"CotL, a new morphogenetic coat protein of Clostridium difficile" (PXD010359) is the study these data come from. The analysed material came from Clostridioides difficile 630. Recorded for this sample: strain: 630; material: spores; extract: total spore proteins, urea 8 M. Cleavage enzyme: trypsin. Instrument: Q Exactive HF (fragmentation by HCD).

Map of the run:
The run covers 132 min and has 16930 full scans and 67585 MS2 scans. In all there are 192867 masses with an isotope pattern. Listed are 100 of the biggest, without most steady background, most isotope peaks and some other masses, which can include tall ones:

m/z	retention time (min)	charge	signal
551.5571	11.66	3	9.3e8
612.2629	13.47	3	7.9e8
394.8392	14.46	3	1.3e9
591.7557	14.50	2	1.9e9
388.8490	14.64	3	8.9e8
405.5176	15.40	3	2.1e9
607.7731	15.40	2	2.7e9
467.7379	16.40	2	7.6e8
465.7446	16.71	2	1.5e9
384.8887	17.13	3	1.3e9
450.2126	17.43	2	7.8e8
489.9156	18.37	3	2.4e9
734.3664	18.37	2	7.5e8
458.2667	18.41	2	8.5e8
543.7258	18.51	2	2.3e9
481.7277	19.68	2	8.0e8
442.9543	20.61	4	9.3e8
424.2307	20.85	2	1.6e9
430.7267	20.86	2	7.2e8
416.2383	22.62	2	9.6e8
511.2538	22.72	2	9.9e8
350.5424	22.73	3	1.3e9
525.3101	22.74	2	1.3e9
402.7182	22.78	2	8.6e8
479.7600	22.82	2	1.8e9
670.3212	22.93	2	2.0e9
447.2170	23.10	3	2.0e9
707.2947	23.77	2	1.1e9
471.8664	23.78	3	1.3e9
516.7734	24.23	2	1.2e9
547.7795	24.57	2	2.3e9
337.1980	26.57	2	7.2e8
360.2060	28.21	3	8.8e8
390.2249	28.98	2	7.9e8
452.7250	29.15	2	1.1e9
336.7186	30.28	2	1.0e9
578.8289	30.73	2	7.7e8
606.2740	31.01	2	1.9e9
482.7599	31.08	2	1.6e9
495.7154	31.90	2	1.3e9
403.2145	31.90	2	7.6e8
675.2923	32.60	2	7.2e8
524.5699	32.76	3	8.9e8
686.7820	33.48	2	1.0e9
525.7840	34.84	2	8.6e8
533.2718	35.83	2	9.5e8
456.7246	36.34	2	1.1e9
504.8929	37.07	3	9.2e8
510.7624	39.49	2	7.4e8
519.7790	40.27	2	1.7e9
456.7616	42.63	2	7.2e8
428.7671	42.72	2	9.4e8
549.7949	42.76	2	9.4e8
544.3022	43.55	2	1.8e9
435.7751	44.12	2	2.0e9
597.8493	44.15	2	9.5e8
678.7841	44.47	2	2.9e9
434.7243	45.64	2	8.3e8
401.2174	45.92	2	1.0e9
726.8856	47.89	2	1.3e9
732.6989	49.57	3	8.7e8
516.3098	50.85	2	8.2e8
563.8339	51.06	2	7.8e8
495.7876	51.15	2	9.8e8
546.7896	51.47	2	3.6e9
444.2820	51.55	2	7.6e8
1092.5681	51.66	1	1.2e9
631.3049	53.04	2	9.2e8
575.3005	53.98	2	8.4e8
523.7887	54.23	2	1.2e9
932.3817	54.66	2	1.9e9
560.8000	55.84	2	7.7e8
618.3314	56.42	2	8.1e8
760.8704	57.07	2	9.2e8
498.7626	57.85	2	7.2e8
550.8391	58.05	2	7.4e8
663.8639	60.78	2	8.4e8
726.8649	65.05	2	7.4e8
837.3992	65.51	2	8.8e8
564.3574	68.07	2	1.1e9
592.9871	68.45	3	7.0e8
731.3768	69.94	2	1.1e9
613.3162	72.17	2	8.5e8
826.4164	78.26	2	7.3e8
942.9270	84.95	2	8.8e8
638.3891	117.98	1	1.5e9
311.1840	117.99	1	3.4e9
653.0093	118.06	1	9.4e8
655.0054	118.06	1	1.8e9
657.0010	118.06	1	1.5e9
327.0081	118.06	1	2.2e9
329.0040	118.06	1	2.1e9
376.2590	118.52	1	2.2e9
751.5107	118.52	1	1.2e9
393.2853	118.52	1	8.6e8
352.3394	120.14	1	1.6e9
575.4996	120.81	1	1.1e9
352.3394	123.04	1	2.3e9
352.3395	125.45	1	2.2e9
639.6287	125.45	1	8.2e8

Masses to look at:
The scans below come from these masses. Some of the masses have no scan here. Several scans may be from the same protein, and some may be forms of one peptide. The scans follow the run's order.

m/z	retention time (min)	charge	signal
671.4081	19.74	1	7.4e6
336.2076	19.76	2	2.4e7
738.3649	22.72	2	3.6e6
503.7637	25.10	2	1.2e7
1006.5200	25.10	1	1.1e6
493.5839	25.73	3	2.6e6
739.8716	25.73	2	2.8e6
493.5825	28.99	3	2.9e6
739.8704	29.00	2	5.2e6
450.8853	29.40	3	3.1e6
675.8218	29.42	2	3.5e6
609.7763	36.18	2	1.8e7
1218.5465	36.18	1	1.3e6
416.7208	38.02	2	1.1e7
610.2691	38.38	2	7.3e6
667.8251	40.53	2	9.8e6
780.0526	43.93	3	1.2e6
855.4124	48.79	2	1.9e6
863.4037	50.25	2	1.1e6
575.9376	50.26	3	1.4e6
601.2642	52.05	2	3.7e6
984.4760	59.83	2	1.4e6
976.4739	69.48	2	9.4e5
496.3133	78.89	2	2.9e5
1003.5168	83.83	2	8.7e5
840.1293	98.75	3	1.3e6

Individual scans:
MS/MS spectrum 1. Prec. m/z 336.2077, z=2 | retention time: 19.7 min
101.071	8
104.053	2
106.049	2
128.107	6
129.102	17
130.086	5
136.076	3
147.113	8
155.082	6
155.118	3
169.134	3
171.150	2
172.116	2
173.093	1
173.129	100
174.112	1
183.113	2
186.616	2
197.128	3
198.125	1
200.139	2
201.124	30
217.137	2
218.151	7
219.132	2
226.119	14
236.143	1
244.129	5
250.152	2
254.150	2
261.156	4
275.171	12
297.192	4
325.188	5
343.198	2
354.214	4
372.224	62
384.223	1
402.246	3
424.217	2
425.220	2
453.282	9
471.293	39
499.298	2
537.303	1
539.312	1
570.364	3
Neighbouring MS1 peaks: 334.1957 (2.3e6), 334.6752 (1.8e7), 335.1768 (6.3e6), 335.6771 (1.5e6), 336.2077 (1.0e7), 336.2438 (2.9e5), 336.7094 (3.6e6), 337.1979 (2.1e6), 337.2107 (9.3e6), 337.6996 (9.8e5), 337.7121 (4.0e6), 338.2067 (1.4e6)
Likeliest peptide: TVVPGAK (confidence 99%)
From: Small, acid-soluble spore protein alpha (sspA, Q183C2)
Fragment matches: y1 147.113 | y2 218.151 | y3 275.171 | y4 372.224 | y4++ 186.616 | y5 471.293 | y6 570.364 | b2 201.124 | y1-H2O 129.102 | y1-NH3 130.086 | y2-H2O 200.139 | y4-H2O 354.214 | b2-H2O 183.113 | a2 173.129 | int(PG) 155.082 | int(VP-CO) 169.134 | int(VP) 197.128 | int(PGA) 226.119 | int(VPG) 254.150 | int(VPGA) 325.188

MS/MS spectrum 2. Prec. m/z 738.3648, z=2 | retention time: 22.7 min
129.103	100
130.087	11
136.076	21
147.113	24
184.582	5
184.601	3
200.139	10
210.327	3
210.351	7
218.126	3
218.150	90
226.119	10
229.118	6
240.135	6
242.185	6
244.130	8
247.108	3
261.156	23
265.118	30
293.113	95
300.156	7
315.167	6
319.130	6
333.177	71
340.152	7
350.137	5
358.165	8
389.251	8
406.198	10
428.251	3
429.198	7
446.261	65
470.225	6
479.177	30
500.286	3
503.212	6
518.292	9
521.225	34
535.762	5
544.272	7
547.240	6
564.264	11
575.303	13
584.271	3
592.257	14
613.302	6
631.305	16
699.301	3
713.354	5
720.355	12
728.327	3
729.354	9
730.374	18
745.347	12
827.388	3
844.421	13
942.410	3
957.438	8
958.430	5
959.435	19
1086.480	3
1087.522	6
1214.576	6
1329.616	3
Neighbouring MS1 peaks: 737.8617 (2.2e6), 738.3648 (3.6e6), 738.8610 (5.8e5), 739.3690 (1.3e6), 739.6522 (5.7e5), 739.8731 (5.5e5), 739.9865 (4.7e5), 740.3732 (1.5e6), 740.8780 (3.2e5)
Likeliest peptide: unknown

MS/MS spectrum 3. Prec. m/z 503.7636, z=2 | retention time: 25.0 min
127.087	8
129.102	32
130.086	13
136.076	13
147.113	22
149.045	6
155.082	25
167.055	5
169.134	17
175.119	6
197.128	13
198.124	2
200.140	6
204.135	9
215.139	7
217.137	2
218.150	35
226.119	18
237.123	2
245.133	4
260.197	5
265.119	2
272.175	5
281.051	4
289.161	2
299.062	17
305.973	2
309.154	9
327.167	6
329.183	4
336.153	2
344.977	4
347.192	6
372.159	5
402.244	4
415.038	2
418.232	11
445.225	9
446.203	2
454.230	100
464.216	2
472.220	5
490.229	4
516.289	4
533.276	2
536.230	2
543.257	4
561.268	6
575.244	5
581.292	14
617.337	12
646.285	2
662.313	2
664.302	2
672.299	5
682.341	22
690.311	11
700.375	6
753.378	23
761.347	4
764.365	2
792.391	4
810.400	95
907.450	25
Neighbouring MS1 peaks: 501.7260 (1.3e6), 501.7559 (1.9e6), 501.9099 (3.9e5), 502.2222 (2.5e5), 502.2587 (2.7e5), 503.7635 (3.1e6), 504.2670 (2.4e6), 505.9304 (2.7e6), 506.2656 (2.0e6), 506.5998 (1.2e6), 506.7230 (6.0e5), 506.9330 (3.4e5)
Likeliest peptide: VPGATYAEAK (confidence 99%)
From: DUF4342 domain-containing protein (CD630_24340, Q182C1)
Fragment matches: y1 147.113 | y2 218.150 | y3 347.192 | y4 418.232 | y5 581.292 | y6 682.341 | y7 753.378 | y8 810.400 | y9 907.450 | y9++ 454.230 | b2 197.128 | y1-H2O 129.102 | y1-NH3 130.086 | y2-H2O 200.140 | y3-H2O 329.183 | y8-H2O 792.391 | y9-H2O++ 445.225 | a2 169.134 | int(PG-CO) 127.087 | int(PG) 155.082 | int(PGA) 226.119 | int(TY-CO) 237.123 | int(TY) 265.119 | int(PGAT) 327.167 | int(ATY) 336.153 | int(PGATY) 490.229 | int(PGATYA) 561.268 | Y immonium 136.076

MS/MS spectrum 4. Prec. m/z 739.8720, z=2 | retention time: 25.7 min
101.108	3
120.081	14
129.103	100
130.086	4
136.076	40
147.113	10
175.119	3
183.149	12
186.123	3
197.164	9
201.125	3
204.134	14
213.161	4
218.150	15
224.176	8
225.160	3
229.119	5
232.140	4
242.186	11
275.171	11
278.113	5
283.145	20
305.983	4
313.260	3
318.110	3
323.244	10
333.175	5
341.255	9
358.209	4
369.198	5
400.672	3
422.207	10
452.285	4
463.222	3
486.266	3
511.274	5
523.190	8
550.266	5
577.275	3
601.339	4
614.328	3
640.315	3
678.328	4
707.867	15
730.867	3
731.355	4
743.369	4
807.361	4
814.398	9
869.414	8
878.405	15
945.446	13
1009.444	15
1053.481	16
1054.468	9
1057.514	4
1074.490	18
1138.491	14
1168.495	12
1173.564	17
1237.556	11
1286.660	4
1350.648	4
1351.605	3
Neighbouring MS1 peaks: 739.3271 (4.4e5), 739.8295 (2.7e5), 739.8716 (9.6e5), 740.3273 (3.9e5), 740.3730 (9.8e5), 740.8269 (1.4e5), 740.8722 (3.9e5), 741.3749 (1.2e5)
Likeliest peptide: KLVEMAEQQM[+15.9949]AGK (confidence 99%)
From: Small, acid-soluble spore protein alpha (sspA, Q183C2)
Fragment matches: y1 147.113 | y2 204.134 | y3 275.171 | y4 422.207 | y5 550.266 | y6 678.328 | y7 807.361 | y8 878.405 | y9 1009.444 | y10 1138.491 | y11 1237.556 | y12 1350.648 | b2 242.186 | b3 341.255 | b5 601.339 | y1-H2O 129.103 | y1-NH3 130.086 | y2-H2O 186.123 | y4-CH4SO 358.209 | y5-CH4SO 486.266 | y6-CH4SO 614.328 | y7-CH4SO 743.369 | y9-CH4SO 945.446 | y10-CH4SO 1074.490 | y11-CH4SO 1173.564 | b2-H2O 224.176 | b2-NH3 225.160 | b3-H2O 323.244 | b4-H2O 452.285 | a1 101.108 | a3 313.260 | parent-CH4SO++ 707.867 | parent-H2O++ 730.867 | parent-NH3++ 731.355

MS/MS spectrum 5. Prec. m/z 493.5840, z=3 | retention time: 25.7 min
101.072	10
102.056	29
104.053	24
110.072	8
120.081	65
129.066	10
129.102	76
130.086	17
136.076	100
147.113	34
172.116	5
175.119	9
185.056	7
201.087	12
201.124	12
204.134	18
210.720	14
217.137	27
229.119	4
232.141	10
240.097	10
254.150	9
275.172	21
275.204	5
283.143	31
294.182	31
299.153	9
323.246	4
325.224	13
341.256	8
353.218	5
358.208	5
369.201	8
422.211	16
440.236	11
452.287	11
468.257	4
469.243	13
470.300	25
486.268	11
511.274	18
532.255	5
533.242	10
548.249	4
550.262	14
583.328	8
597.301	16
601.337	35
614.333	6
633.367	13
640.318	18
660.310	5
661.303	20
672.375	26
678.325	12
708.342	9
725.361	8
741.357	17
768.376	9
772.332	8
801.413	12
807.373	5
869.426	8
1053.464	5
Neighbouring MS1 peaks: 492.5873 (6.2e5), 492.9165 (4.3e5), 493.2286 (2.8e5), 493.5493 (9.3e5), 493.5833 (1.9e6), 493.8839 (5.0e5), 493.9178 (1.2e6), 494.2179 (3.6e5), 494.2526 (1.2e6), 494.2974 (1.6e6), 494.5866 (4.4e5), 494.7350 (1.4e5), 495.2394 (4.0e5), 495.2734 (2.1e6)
Same neutral mass as scan 4, at another charge and at about the same time. Recurring here: scan 4's b5, y1, y2, y3, y4, y5, y6 and y7.
Likeliest peptide: KLVEMAEQQM[+15.9949]AGK (confidence 99%)
From: Small, acid-soluble spore protein alpha (sspA, Q183C2)
Fragment matches: y1 147.113 | y2 204.134 | y3 275.172 | y4 422.211 | y5 550.262 | y6 678.325 | y7 807.373 | b3 341.256 | b4 470.300 | b5 601.337 | b6 672.375 | b7 801.413 | y1-H2O 129.102 | y1-NH3 130.086 | y4-CH4SO 358.208 | y5-CH4SO 486.268 | y5-NH3 533.242 | y6-NH3 661.303 | b3-H2O 323.246 | b4-H2O 452.287 | b5-H2O 583.328 | Q immonium 101.072 | E immonium 102.056 | M immonium 104.053

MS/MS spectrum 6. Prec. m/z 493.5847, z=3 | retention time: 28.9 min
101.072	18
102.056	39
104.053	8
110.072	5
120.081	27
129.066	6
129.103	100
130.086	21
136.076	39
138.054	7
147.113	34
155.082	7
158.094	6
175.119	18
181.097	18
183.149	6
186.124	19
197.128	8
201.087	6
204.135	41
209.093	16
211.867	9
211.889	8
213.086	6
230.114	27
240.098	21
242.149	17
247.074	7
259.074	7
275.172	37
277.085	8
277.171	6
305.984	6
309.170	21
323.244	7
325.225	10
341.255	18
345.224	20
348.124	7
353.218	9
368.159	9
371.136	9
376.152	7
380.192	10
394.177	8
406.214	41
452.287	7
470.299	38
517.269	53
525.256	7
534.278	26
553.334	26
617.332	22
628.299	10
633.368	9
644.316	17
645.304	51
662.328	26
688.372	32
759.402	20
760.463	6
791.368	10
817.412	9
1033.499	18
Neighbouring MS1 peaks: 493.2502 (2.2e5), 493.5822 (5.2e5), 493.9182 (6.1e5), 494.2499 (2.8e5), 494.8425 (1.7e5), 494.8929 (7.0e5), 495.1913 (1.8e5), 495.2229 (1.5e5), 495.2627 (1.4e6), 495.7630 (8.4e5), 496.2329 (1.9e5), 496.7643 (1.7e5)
The same precursor as scan 5, but 3 min later. A modification may sit on another residue here, which would move the fragments between the two sites. The peaks in common include that scan's b3, b4, y1, y2 and y3.
Likeliest peptide: KLVEM[+15.9949]AEQQMAGK (confidence 99%)
From: Small, acid-soluble spore protein alpha (sspA, Q183C2)
Fragment matches: y1 147.113 | y2 204.135 | y3 275.172 | y4 406.214 | y5 534.278 | y6 662.328 | y7 791.368 | b3 341.255 | b4 470.299 | b5 617.332 | b5++ 309.170 | b6 688.372 | b7 817.412 | y1-H2O 129.103 | y1-NH3 130.086 | y2-H2O 186.124 | y6-NH3 645.304 | b3-H2O 323.244 | b4-H2O 452.287 | b5-CH4SO 553.334 | int(EM[+15.9949]A) 348.124 | int(VEM[+15.9949]) 376.152 | Q immonium 101.072 | E immonium 102.056 | M immonium 104.053

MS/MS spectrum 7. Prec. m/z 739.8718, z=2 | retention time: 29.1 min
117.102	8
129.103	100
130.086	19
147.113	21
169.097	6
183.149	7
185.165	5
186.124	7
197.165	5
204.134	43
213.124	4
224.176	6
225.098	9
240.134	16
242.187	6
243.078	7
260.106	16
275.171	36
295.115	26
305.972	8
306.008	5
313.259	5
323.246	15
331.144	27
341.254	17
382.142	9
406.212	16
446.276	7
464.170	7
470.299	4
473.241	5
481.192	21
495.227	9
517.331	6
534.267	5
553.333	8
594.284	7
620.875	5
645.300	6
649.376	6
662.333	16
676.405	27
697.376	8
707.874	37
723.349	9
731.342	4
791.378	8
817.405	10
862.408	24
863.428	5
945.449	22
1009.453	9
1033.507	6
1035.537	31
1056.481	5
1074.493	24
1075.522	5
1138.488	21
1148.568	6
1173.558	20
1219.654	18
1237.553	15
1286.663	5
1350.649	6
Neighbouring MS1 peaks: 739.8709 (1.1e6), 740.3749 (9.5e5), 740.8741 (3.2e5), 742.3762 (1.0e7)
Same precursor as scan 4, but 3 min later. A modification may sit on another residue here, which would move the fragments between the two sites. The peaks in common include that scan's b3, y1, y2, y3, y9, y10, y11 and y12.
Likeliest peptide: KLVEM[+15.9949]AEQQMAGK (confidence 99%)
From: Small, acid-soluble spore protein alpha (sspA, Q183C2)
Fragment matches: y1 147.113 | y2 204.134 | y3 275.171 | y4 406.212 | y5 534.267 | y6 662.333 | y7 791.378 | y8 862.408 | y9 1009.453 | y10 1138.488 | y11 1237.553 | y12 1350.649 | b2 242.187 | b3 341.254 | b4 470.299 | b7 817.405 | b8++ 473.241 | y1-H2O 129.103 | y1-NH3 130.086 | y2-H2O 186.124 | y6-NH3 645.300 | y9-CH4SO 945.449 | y10-CH4SO 1074.493 | y11-CH4SO 1173.558 | b2-H2O 224.176 | b3-H2O 323.246 | b5-CH4SO 553.333 | b10-NH3++ 594.284 | a3 313.259 | parent-CH4SO++ 707.874 | int(MAG) 260.106 | int(QMA) 331.144

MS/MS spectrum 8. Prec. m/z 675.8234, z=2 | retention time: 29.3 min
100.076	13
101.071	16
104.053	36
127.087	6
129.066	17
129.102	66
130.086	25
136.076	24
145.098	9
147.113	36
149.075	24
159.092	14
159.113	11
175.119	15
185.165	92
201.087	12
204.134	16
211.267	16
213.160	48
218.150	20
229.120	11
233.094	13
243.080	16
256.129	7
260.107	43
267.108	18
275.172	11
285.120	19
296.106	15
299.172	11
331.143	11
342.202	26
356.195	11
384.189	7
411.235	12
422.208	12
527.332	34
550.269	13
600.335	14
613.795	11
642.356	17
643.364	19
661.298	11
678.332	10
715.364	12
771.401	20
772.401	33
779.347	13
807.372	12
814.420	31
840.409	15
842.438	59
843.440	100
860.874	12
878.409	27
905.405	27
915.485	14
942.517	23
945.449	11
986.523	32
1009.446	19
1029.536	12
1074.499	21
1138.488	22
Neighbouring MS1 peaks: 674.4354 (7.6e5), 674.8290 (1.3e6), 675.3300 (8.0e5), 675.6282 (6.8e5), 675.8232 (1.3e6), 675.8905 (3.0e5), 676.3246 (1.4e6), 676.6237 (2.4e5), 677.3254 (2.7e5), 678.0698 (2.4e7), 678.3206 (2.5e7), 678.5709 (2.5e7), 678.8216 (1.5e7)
Relative to scan 7, this peptide measures about 128.10 Da lighter. The peaks in common include that scan's y1, y2, y3, y9 and y10. Moved by the same mass: scan 7's b3 to 213.160 (b2 here), b4 to 342.202 (b3 here).
Likeliest peptide: LVEMAEQQM[+15.9949]AGK (confidence 99%)
From: Small, acid-soluble spore protein alpha (sspA, Q183C2)
Fragment matches: y1 147.113 | y2 204.134 | y3 275.172 | y4 422.208 | y5 550.269 | y6 678.332 | y7 807.372 | y8 878.409 | y9 1009.446 | y10 1138.488 | b2 213.160 | b3 342.202 | y1-H2O 129.102 | y1-NH3 130.086 | y6-NH3 661.298 | y9-CH4SO 945.449 | a2 185.165 | Q immonium 101.071 | M immonium 104.053

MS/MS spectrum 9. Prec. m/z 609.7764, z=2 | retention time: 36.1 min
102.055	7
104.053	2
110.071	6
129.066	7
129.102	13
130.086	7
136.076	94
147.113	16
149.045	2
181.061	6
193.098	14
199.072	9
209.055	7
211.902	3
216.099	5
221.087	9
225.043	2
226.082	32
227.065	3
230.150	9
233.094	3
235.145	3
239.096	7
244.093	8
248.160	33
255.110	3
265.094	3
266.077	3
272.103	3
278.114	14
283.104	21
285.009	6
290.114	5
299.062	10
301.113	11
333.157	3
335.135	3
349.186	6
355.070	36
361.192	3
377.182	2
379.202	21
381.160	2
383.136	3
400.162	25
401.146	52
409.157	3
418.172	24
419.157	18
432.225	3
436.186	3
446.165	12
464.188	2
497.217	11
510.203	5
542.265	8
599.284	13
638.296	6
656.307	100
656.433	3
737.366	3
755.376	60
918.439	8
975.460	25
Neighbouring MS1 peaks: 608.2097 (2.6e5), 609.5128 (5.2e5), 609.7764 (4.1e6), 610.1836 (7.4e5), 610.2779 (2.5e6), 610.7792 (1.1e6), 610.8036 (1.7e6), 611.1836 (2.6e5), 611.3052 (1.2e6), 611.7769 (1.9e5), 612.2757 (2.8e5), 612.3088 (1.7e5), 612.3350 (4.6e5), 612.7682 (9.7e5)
Likeliest peptide: ENGYVGGYMTK (confidence 99%)
From: Small, acid-soluble spore protein alpha (sspA, Q183C2)
Fragment matches: y1 147.113 | y2 248.160 | y3 379.202 | y4 542.265 | y5 599.284 | y6 656.307 | y7 755.376 | y8 918.439 | y9 975.460 | b2 244.093 | b3 301.113 | y1-H2O 129.102 | y1-NH3 130.086 | y2-H2O 230.150 | y3-H2O 361.192 | y6-H2O 638.296 | y7-H2O 737.366 | b2-H2O 226.082 | b2-NH3 227.065 | b3-H2O 283.104 | b4-H2O 446.165 | a1 102.055 | a2 216.099 | int(MT) 233.094 | int(GGY) 278.114 | int(NGY) 335.135 | int(GYVG) 377.182 | int(GGYM) 409.157 | M immonium 104.053 | Y immonium 136.076

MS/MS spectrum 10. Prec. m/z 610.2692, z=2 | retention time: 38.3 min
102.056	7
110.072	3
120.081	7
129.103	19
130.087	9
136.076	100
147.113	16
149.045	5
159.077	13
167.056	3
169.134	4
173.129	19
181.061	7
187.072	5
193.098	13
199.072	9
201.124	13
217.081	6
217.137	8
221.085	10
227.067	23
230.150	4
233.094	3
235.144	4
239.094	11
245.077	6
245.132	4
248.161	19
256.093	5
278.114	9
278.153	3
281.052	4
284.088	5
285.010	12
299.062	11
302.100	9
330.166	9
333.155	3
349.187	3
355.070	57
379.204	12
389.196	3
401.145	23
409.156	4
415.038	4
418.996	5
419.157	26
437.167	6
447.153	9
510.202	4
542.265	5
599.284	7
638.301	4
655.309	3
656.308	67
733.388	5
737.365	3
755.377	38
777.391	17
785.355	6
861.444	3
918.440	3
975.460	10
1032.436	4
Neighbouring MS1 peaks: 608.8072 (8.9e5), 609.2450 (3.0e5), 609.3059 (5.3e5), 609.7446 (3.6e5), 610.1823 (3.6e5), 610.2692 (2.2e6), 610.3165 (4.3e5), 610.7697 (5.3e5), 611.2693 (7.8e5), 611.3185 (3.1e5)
Compared with scan 9, the neutral mass is about 0.99 Da heavier. The peaks in common include scan 9's y2, y3, y4, y5, y6, y7, y8 and y9. Moved by the same mass: scan 9's b2 to 245.077, b3 to 302.100.
Likeliest peptide: EN[+0.9840]GYVGGYMTK (confidence 98%)
From: Small, acid-soluble spore protein alpha (sspA, Q183C2)
Fragment matches: y1 147.113 | y2 248.161 | y3 379.204 | y4 542.265 | y5 599.284 | y6 656.308 | y7 755.377 | y8 918.440 | y9 975.460 | b2 245.077 | b3 302.100 | y1-H2O 129.103 | y1-NH3 130.087 | y2-H2O 230.150 | y6-H2O 638.301 | y7-H2O 737.365 | b2-H2O 227.067 | b3-H2O 284.088 | b4-H2O 447.153 | a1 102.056 | a2 217.081 | int(MT) 233.094 | int(GGY) 278.114 | int(GGYM) 409.156 | Y immonium 136.076

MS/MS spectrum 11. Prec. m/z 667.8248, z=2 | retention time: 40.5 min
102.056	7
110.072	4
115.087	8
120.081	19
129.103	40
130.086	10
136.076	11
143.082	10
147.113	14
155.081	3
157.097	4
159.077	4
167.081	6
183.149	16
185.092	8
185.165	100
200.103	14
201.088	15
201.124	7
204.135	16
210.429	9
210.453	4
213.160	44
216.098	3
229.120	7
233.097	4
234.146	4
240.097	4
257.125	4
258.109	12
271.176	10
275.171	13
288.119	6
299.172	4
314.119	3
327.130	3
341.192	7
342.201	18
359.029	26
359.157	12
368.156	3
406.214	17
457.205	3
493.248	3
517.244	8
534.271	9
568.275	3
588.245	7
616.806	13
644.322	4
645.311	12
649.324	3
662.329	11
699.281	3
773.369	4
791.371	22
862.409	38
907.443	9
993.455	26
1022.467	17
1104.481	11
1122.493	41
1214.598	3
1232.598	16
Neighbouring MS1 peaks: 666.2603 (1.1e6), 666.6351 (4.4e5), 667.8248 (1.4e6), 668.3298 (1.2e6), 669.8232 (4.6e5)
Compared with scan 8, the neutral mass is about 16.00 Da lighter. Recurring here: scan 8's b2, b3, y1, y2 and y3. Moved by the same mass: scan 8's y4 to 406.214, y5 to 534.271, y6 to 662.329, y7 to 791.371, y8 to 862.409.
Likeliest peptide: LVEMAEQQMAGK (confidence 99%)
From: Small, acid-soluble spore protein alpha (sspA, Q183C2)
Fragment matches: y1 147.113 | y2 204.135 | y3 275.171 | y4 406.214 | y5 534.271 | y6 662.329 | y7 791.371 | y8 862.409 | y9 993.455 | y10 1122.493 | b2 213.160 | b3 342.201 | y1-H2O 129.103 | y1-NH3 130.086 | y5-NH3 517.244 | y7-H2O 773.369 | y10-H2O 1104.481 | a2 185.165 | int(AE) 201.088 | int(VE-CO) 201.124 | int(VE) 229.120 | int(EQ-H2O) 240.097 | int(QQ) 257.125 | int(EQ) 258.109 | int(AEQQ) 457.205 | E immonium 102.056

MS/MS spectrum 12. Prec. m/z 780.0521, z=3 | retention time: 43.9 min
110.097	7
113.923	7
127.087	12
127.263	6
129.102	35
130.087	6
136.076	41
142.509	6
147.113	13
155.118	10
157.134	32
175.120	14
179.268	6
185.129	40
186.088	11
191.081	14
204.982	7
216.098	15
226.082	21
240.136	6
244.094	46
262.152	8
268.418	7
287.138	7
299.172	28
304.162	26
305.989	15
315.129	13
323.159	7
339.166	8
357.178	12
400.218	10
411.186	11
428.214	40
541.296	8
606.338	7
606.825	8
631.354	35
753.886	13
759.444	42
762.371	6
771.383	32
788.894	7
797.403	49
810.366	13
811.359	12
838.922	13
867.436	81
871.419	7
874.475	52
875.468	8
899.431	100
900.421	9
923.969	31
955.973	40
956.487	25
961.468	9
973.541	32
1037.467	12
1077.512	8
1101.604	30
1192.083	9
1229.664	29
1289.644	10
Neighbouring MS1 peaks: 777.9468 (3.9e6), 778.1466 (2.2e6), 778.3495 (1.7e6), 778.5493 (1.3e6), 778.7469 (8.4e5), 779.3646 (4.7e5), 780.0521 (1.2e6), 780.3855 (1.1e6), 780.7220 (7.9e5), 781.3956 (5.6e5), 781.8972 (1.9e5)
Likeliest peptide: IANELGM[+15.9949]SNYQQVDKGNLTAR (confidence 99%)
From: Small, acid-soluble spore protein alpha (sspA, Q183C2)
Fragment matches: y1 175.120 | y6 631.354 | y7 759.444 | y8 874.475 | y9 973.541 | y10 1101.604 | y11 1229.664 | y13++ 753.886 | y14++ 797.403 | y16++ 899.431 | y17++ 955.973 | y19++ 1077.512 | b2 185.129 | b3 299.172 | b4 428.214 | b5 541.296 | y11-NH3++ 606.825 | y14-NH3++ 788.894 | y16-CH4SO++ 867.436 | y17-CH4SO++ 923.969 | b4-NH3 411.186 | a2 157.134 | a4 400.218 | int(AN) 186.088 | int(NE-CO) 216.098 | int(NE-H2O) 226.082 | int(NE) 244.094 | int(ANE) 315.129 | int(NEL-H2O) 339.166 | int(NEL) 357.178 | Y immonium 136.076

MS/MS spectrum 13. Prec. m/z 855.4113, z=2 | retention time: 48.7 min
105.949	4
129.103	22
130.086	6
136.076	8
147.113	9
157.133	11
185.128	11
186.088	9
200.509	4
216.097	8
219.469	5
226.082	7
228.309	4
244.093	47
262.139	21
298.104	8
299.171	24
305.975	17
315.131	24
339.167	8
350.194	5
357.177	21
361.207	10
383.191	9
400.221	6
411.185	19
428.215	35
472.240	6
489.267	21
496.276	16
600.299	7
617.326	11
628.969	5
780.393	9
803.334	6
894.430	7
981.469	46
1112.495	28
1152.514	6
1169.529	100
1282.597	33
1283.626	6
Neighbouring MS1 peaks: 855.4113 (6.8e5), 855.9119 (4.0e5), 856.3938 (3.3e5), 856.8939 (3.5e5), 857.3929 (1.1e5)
Relative to scan 12, the neutral mass is about 628.33 Da lighter. The peaks in common include that scan's b2, b3 and b4.
Likeliest peptide: IANELGMSNYQQVDK (confidence 99%)
From: Small, acid-soluble spore protein alpha (sspA, Q183C2)
Fragment matches: y1 147.113 | y2 262.139 | y3 361.207 | y4 489.267 | y5 617.326 | y6 780.393 | y7 894.430 | y8 981.469 | y9 1112.495 | y10 1169.529 | y11 1282.597 | b2 185.128 | b3 299.171 | b4 428.215 | y1-H2O 129.103 | y1-NH3 130.086 | y4-NH3 472.240 | y5-NH3 600.299 | y10-NH3 1152.514 | b4-NH3 411.185 | a2 157.133 | a4 400.221 | int(AN) 186.088 | int(NE-CO) 216.097 | int(NE-H2O) 226.082 | int(NE) 244.093 | int(ANE) 315.131 | int(NEL-H2O) 339.167 | int(NEL) 357.177 | Y immonium 136.076

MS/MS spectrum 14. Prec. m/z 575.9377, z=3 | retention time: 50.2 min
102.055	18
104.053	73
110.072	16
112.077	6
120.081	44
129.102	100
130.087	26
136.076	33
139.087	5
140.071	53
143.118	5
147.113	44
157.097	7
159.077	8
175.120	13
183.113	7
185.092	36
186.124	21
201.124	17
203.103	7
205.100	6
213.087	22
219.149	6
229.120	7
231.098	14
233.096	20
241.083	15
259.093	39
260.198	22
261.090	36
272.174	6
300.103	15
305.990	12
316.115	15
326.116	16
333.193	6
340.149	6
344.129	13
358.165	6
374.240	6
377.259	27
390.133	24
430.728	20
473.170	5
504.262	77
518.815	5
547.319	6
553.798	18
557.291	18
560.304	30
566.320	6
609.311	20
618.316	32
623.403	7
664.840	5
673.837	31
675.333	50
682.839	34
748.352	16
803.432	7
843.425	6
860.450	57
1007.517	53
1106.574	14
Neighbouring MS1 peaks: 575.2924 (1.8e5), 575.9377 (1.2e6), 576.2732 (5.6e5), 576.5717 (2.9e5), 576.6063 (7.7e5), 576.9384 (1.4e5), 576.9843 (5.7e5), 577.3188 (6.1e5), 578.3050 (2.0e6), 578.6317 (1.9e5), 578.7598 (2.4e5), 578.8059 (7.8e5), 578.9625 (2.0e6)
Likeliest peptide: ETMEEVFGKDGENIK (confidence 99%)
From: DUF4342 domain-containing protein (CD630_24340, Q182C1)
Fragment matches: y1 147.113 | y2 260.198 | y3 374.240 | y5 560.304 | y6 675.333 | y7 803.432 | y8 860.450 | y8++ 430.728 | y9 1007.517 | y9++ 504.262 | y10 1106.574 | y10++ 553.798 | y11++ 618.316 | y12++ 682.839 | y13++ 748.352 | b2 231.098 | y1-H2O 129.102 | y1-NH3 130.087 | y8-NH3 843.425 | y11-H2O++ 609.311 | y12-H2O++ 673.837 | b2-H2O 213.087 | b3-H2O 344.129 | b4-H2O 473.170 | a1 102.055 | a2 203.103 | int(GK) 186.124 | int(EV-CO) 201.124 | int(TM-CO) 205.100 | int(EV) 229.120 | int(TM) 233.096 | int(EE-H2O) 241.083 | int(EE) 259.093 | int(ME) 261.090 | int(FGK) 333.193 | int(MEE) 390.133 | M immonium 104.053 | F immonium 120.081

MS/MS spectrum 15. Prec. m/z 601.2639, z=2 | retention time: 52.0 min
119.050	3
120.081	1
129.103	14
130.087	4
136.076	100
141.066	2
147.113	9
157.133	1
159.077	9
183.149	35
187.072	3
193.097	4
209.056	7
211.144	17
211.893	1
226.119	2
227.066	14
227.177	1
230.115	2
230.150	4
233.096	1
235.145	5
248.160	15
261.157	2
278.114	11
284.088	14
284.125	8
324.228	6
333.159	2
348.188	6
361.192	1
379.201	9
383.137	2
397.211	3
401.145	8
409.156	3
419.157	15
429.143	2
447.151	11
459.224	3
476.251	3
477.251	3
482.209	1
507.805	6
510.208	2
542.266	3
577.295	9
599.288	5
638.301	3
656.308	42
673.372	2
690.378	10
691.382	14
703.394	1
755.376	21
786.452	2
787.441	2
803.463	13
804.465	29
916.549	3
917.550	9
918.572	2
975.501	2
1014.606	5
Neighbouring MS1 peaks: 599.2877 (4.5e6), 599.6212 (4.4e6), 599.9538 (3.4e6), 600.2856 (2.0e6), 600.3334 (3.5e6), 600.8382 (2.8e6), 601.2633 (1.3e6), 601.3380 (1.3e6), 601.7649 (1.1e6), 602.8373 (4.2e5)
Relative to scan 9, the neutral mass is about 17.02 Da lighter. Shared peaks include scan 9's y1, y2, y3, y4, y5, y6 and y7. Shifted by that mass: scan 9's b2 to 227.066, b3 to 284.088.
Likeliest peptide: EN[-17.0265]GYVGGYMTK (confidence 75%)
From: Small, acid-soluble spore protein alpha (sspA, Q183C2), if the peptide is right
Fragment matches: y1 147.113 | y2 248.160 | y3 379.201 | y4 542.266 | y5 599.288 | y6 656.308 | y7 755.376 | b2 227.066 | b3 284.088 | b4 447.151 | y1-H2O 129.103 | y1-NH3 130.087 | y2-H2O 230.150 | y3-H2O 361.192 | y6-H2O 638.301 | b2-H2O 209.056 | b4-H2O 429.143 | a4 419.157 | int(MT) 233.096 | int(GGY) 278.114 | int(GGYM) 409.156 | Y immonium 136.076

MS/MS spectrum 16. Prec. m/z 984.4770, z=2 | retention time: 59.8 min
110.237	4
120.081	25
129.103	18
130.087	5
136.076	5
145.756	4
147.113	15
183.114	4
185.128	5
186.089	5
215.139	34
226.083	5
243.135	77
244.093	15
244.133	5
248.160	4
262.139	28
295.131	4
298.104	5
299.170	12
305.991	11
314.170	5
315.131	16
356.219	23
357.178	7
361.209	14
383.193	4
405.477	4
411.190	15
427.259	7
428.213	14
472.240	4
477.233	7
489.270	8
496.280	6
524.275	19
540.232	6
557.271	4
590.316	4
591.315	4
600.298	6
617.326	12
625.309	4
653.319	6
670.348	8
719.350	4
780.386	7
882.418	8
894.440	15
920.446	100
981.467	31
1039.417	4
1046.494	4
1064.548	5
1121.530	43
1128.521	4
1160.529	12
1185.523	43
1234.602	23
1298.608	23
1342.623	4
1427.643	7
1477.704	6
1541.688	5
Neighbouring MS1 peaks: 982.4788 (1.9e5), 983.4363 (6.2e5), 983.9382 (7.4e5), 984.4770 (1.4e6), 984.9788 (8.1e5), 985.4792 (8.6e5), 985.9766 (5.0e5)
Against scan 13, the neutral mass is about 258.13 Da heavier. The peaks in common include scan 13's y1, y2, y3, y4, y5, y6, y7 and y8. Shifted by that mass: that scan's y10 to 1427.643 (y12 here).
Likeliest peptide: LEIANELGM[+15.9949]SNYQQVDK (confidence 99%)
From: Small, acid-soluble spore protein alpha (sspA, Q183C2)
Fragment matches: y1 147.113 | y2 262.139 | y3 361.209 | y4 489.270 | y5 617.326 | y6 780.386 | y7 894.440 | y8 981.467 | y9 1128.521 | y10 1185.523 | y11 1298.608 | y12 1427.643 | y13 1541.688 | b2 243.135 | b3 356.219 | b4 427.259 | b6 670.348 | y1-H2O 129.103 | y1-NH3 130.087 | y2-H2O 244.133 | y4-NH3 472.240 | y5-NH3 600.298 | y10-CH4SO 1121.530 | y11-CH4SO 1234.602 | y13-CH4SO 1477.704 | b5-NH3 524.275 | b6-NH3 653.319 | a2 215.139 | int(IA) 185.128 | int(AN) 186.089 | int(NE-H2O) 226.083 | int(NE) 244.093 | int(IAN) 299.170 | int(EIA) 314.170 | int(ANE) 315.131 | int(NEL) 357.178 | int(EIAN) 428.213 | Y immonium 136.076

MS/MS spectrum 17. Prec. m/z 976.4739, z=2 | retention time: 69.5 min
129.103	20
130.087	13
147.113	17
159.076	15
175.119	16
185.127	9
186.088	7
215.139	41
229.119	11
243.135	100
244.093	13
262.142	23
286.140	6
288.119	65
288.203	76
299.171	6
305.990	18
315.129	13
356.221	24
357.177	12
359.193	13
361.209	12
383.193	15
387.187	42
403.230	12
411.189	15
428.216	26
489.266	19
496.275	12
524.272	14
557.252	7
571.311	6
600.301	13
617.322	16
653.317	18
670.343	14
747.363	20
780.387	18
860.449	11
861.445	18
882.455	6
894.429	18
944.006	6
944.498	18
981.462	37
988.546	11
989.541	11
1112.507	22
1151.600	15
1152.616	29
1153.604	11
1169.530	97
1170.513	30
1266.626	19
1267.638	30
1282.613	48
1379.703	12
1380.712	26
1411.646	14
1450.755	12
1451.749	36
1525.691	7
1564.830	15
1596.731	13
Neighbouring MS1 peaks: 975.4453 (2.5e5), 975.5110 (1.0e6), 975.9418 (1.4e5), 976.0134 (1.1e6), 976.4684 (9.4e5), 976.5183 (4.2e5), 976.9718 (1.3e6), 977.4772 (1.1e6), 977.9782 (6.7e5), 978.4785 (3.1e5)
Against scan 16, the neutral mass is about 16.01 Da lighter. Recurring here: that scan's y1, y2, y3, y4, y5, y6, y7 and y8. Moved by the same mass: scan 16's y9 to 1112.507, y10 to 1169.530, y11 to 1282.613, y12 to 1411.646, y13 to 1525.691.
Likeliest peptide: LEIANELGMSNYQQVDK (confidence 99%)
From: Small, acid-soluble spore protein alpha (sspA, Q183C2)
Fragment matches: y1 147.113 | y2 262.142 | y3 361.209 | y4 489.266 | y5 617.322 | y6 780.387 | y7 894.429 | y8 981.462 | y9 1112.507 | y10 1169.530 | y11 1282.613 | y12 1411.646 | y13 1525.691 | y14 1596.731 | b2 243.135 | b3 356.221 | b6 670.343 | y1-H2O 129.103 | y1-NH3 130.087 | y5-NH3 600.301 | b5-NH3 524.272 | b6-NH3 653.317 | a2 215.139 | int(IA) 185.127 | int(AN) 186.088 | int(NE) 244.093 | int(IAN) 299.171 | int(ANE) 315.129 | int(NEL) 357.177 | int(EIAN) 428.216

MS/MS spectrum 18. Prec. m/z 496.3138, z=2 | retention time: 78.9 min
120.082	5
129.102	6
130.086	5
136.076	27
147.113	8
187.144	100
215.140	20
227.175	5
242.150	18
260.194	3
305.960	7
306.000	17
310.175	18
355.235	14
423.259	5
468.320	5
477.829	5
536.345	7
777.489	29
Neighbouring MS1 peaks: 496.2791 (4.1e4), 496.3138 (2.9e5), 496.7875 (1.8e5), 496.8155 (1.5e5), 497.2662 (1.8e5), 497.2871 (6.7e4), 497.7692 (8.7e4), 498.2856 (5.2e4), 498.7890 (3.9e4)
Likeliest peptide: TLLQILYK (confidence 95%)
From: DUF3791 domain-containing protein (CD630_31563, F3Y652)
Fragment matches: y1 147.113 | y2 310.175 | y3 423.259 | y4 536.345 | y6 777.489 | b2 215.140 | y1-H2O 129.102 | y1-NH3 130.086 | a2 187.144 | int(LL) 227.175 | int(LQ) 242.150 | int(LLQ) 355.235 | int(LLQI) 468.320 | Y immonium 136.076

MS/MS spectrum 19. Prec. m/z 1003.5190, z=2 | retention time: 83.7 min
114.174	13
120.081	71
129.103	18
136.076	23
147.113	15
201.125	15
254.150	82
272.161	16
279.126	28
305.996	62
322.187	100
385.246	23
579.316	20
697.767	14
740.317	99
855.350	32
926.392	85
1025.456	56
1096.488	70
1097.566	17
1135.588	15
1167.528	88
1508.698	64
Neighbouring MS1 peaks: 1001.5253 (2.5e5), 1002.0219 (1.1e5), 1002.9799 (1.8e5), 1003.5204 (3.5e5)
Likeliest peptide: not identified

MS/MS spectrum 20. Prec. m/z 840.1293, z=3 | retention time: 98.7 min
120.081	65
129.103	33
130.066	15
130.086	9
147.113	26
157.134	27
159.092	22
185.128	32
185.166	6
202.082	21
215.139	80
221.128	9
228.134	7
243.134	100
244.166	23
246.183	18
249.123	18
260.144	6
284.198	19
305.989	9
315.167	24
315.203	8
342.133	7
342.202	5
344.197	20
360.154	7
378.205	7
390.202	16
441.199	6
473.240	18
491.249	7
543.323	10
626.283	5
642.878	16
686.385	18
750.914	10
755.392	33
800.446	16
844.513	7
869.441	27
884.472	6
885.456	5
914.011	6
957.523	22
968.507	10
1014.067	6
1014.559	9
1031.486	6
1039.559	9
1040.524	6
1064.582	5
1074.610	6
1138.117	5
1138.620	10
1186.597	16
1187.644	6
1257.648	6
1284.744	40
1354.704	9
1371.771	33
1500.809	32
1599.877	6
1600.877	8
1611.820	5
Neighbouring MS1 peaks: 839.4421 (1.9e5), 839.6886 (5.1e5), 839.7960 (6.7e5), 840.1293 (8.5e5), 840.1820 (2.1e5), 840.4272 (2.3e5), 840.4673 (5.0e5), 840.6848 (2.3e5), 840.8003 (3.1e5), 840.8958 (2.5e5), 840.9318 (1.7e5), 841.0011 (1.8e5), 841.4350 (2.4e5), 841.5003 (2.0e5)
Likeliest peptide: none found

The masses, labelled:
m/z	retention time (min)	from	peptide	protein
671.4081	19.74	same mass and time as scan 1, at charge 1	TVVPGAK	sspA
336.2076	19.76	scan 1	TVVPGAK	sspA
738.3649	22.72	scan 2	unknown	-
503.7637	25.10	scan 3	VPGATYAEAK	DUF4342 domain-containing protein (Q182C1)
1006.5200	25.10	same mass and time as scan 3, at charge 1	VPGATYAEAK	DUF4342 domain-containing protein (Q182C1)
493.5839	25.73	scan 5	KLVEMAEQQM[+15.9949]AGK	sspA
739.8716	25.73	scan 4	KLVEMAEQQM[+15.9949]AGK	sspA
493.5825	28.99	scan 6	KLVEM[+15.9949]AEQQMAGK	sspA
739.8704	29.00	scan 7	KLVEM[+15.9949]AEQQMAGK	sspA
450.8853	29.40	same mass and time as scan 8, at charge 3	LVEMAEQQM[+15.9949]AGK	sspA
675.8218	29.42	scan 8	LVEMAEQQM[+15.9949]AGK	sspA
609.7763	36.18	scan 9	ENGYVGGYMTK	sspA
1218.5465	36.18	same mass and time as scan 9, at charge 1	ENGYVGGYMTK	sspA
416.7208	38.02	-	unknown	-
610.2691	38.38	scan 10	EN[+0.9840]GYVGGYMTK	sspA
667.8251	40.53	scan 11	LVEMAEQQMAGK	sspA
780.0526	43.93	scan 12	IANELGM[+15.9949]SNYQQVDKGNLTAR	sspA
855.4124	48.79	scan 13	IANELGMSNYQQVDK	sspA
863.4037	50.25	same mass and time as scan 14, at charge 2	ETMEEVFGKDGENIK	DUF4342 domain-containing protein (Q182C1)
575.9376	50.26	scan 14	ETMEEVFGKDGENIK	DUF4342 domain-containing protein (Q182C1)
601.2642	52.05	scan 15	EN[-17.0265]GYVGGYMTK (uncertain)	sspA, if the peptide is right
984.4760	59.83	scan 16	LEIANELGM[+15.9949]SNYQQVDK	sspA
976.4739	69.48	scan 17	LEIANELGMSNYQQVDK	sspA
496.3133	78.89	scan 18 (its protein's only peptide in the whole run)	TLLQILYK	DUF3791 domain-containing protein (F3Y652) (rests on one peptide)
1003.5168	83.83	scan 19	unknown	-
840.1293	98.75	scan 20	unknown	-

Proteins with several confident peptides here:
- Scans 1, 4, 5, 6, 7, 8, 9, 10, 11, 12, 13, 16 and 17: 7 peptides of Small, acid-soluble spore protein alpha (sspA, Q183C2). These scans cover residues 10-16 and 24-70 of its 73 residues. Scan 15 may belong here too.
- Scans 3 and 14: 2 peptides of DUF4342 domain-containing protein (CD630_24340, Q182C1). These scans cover residues 18-27 and 60-74 of its 200 residues.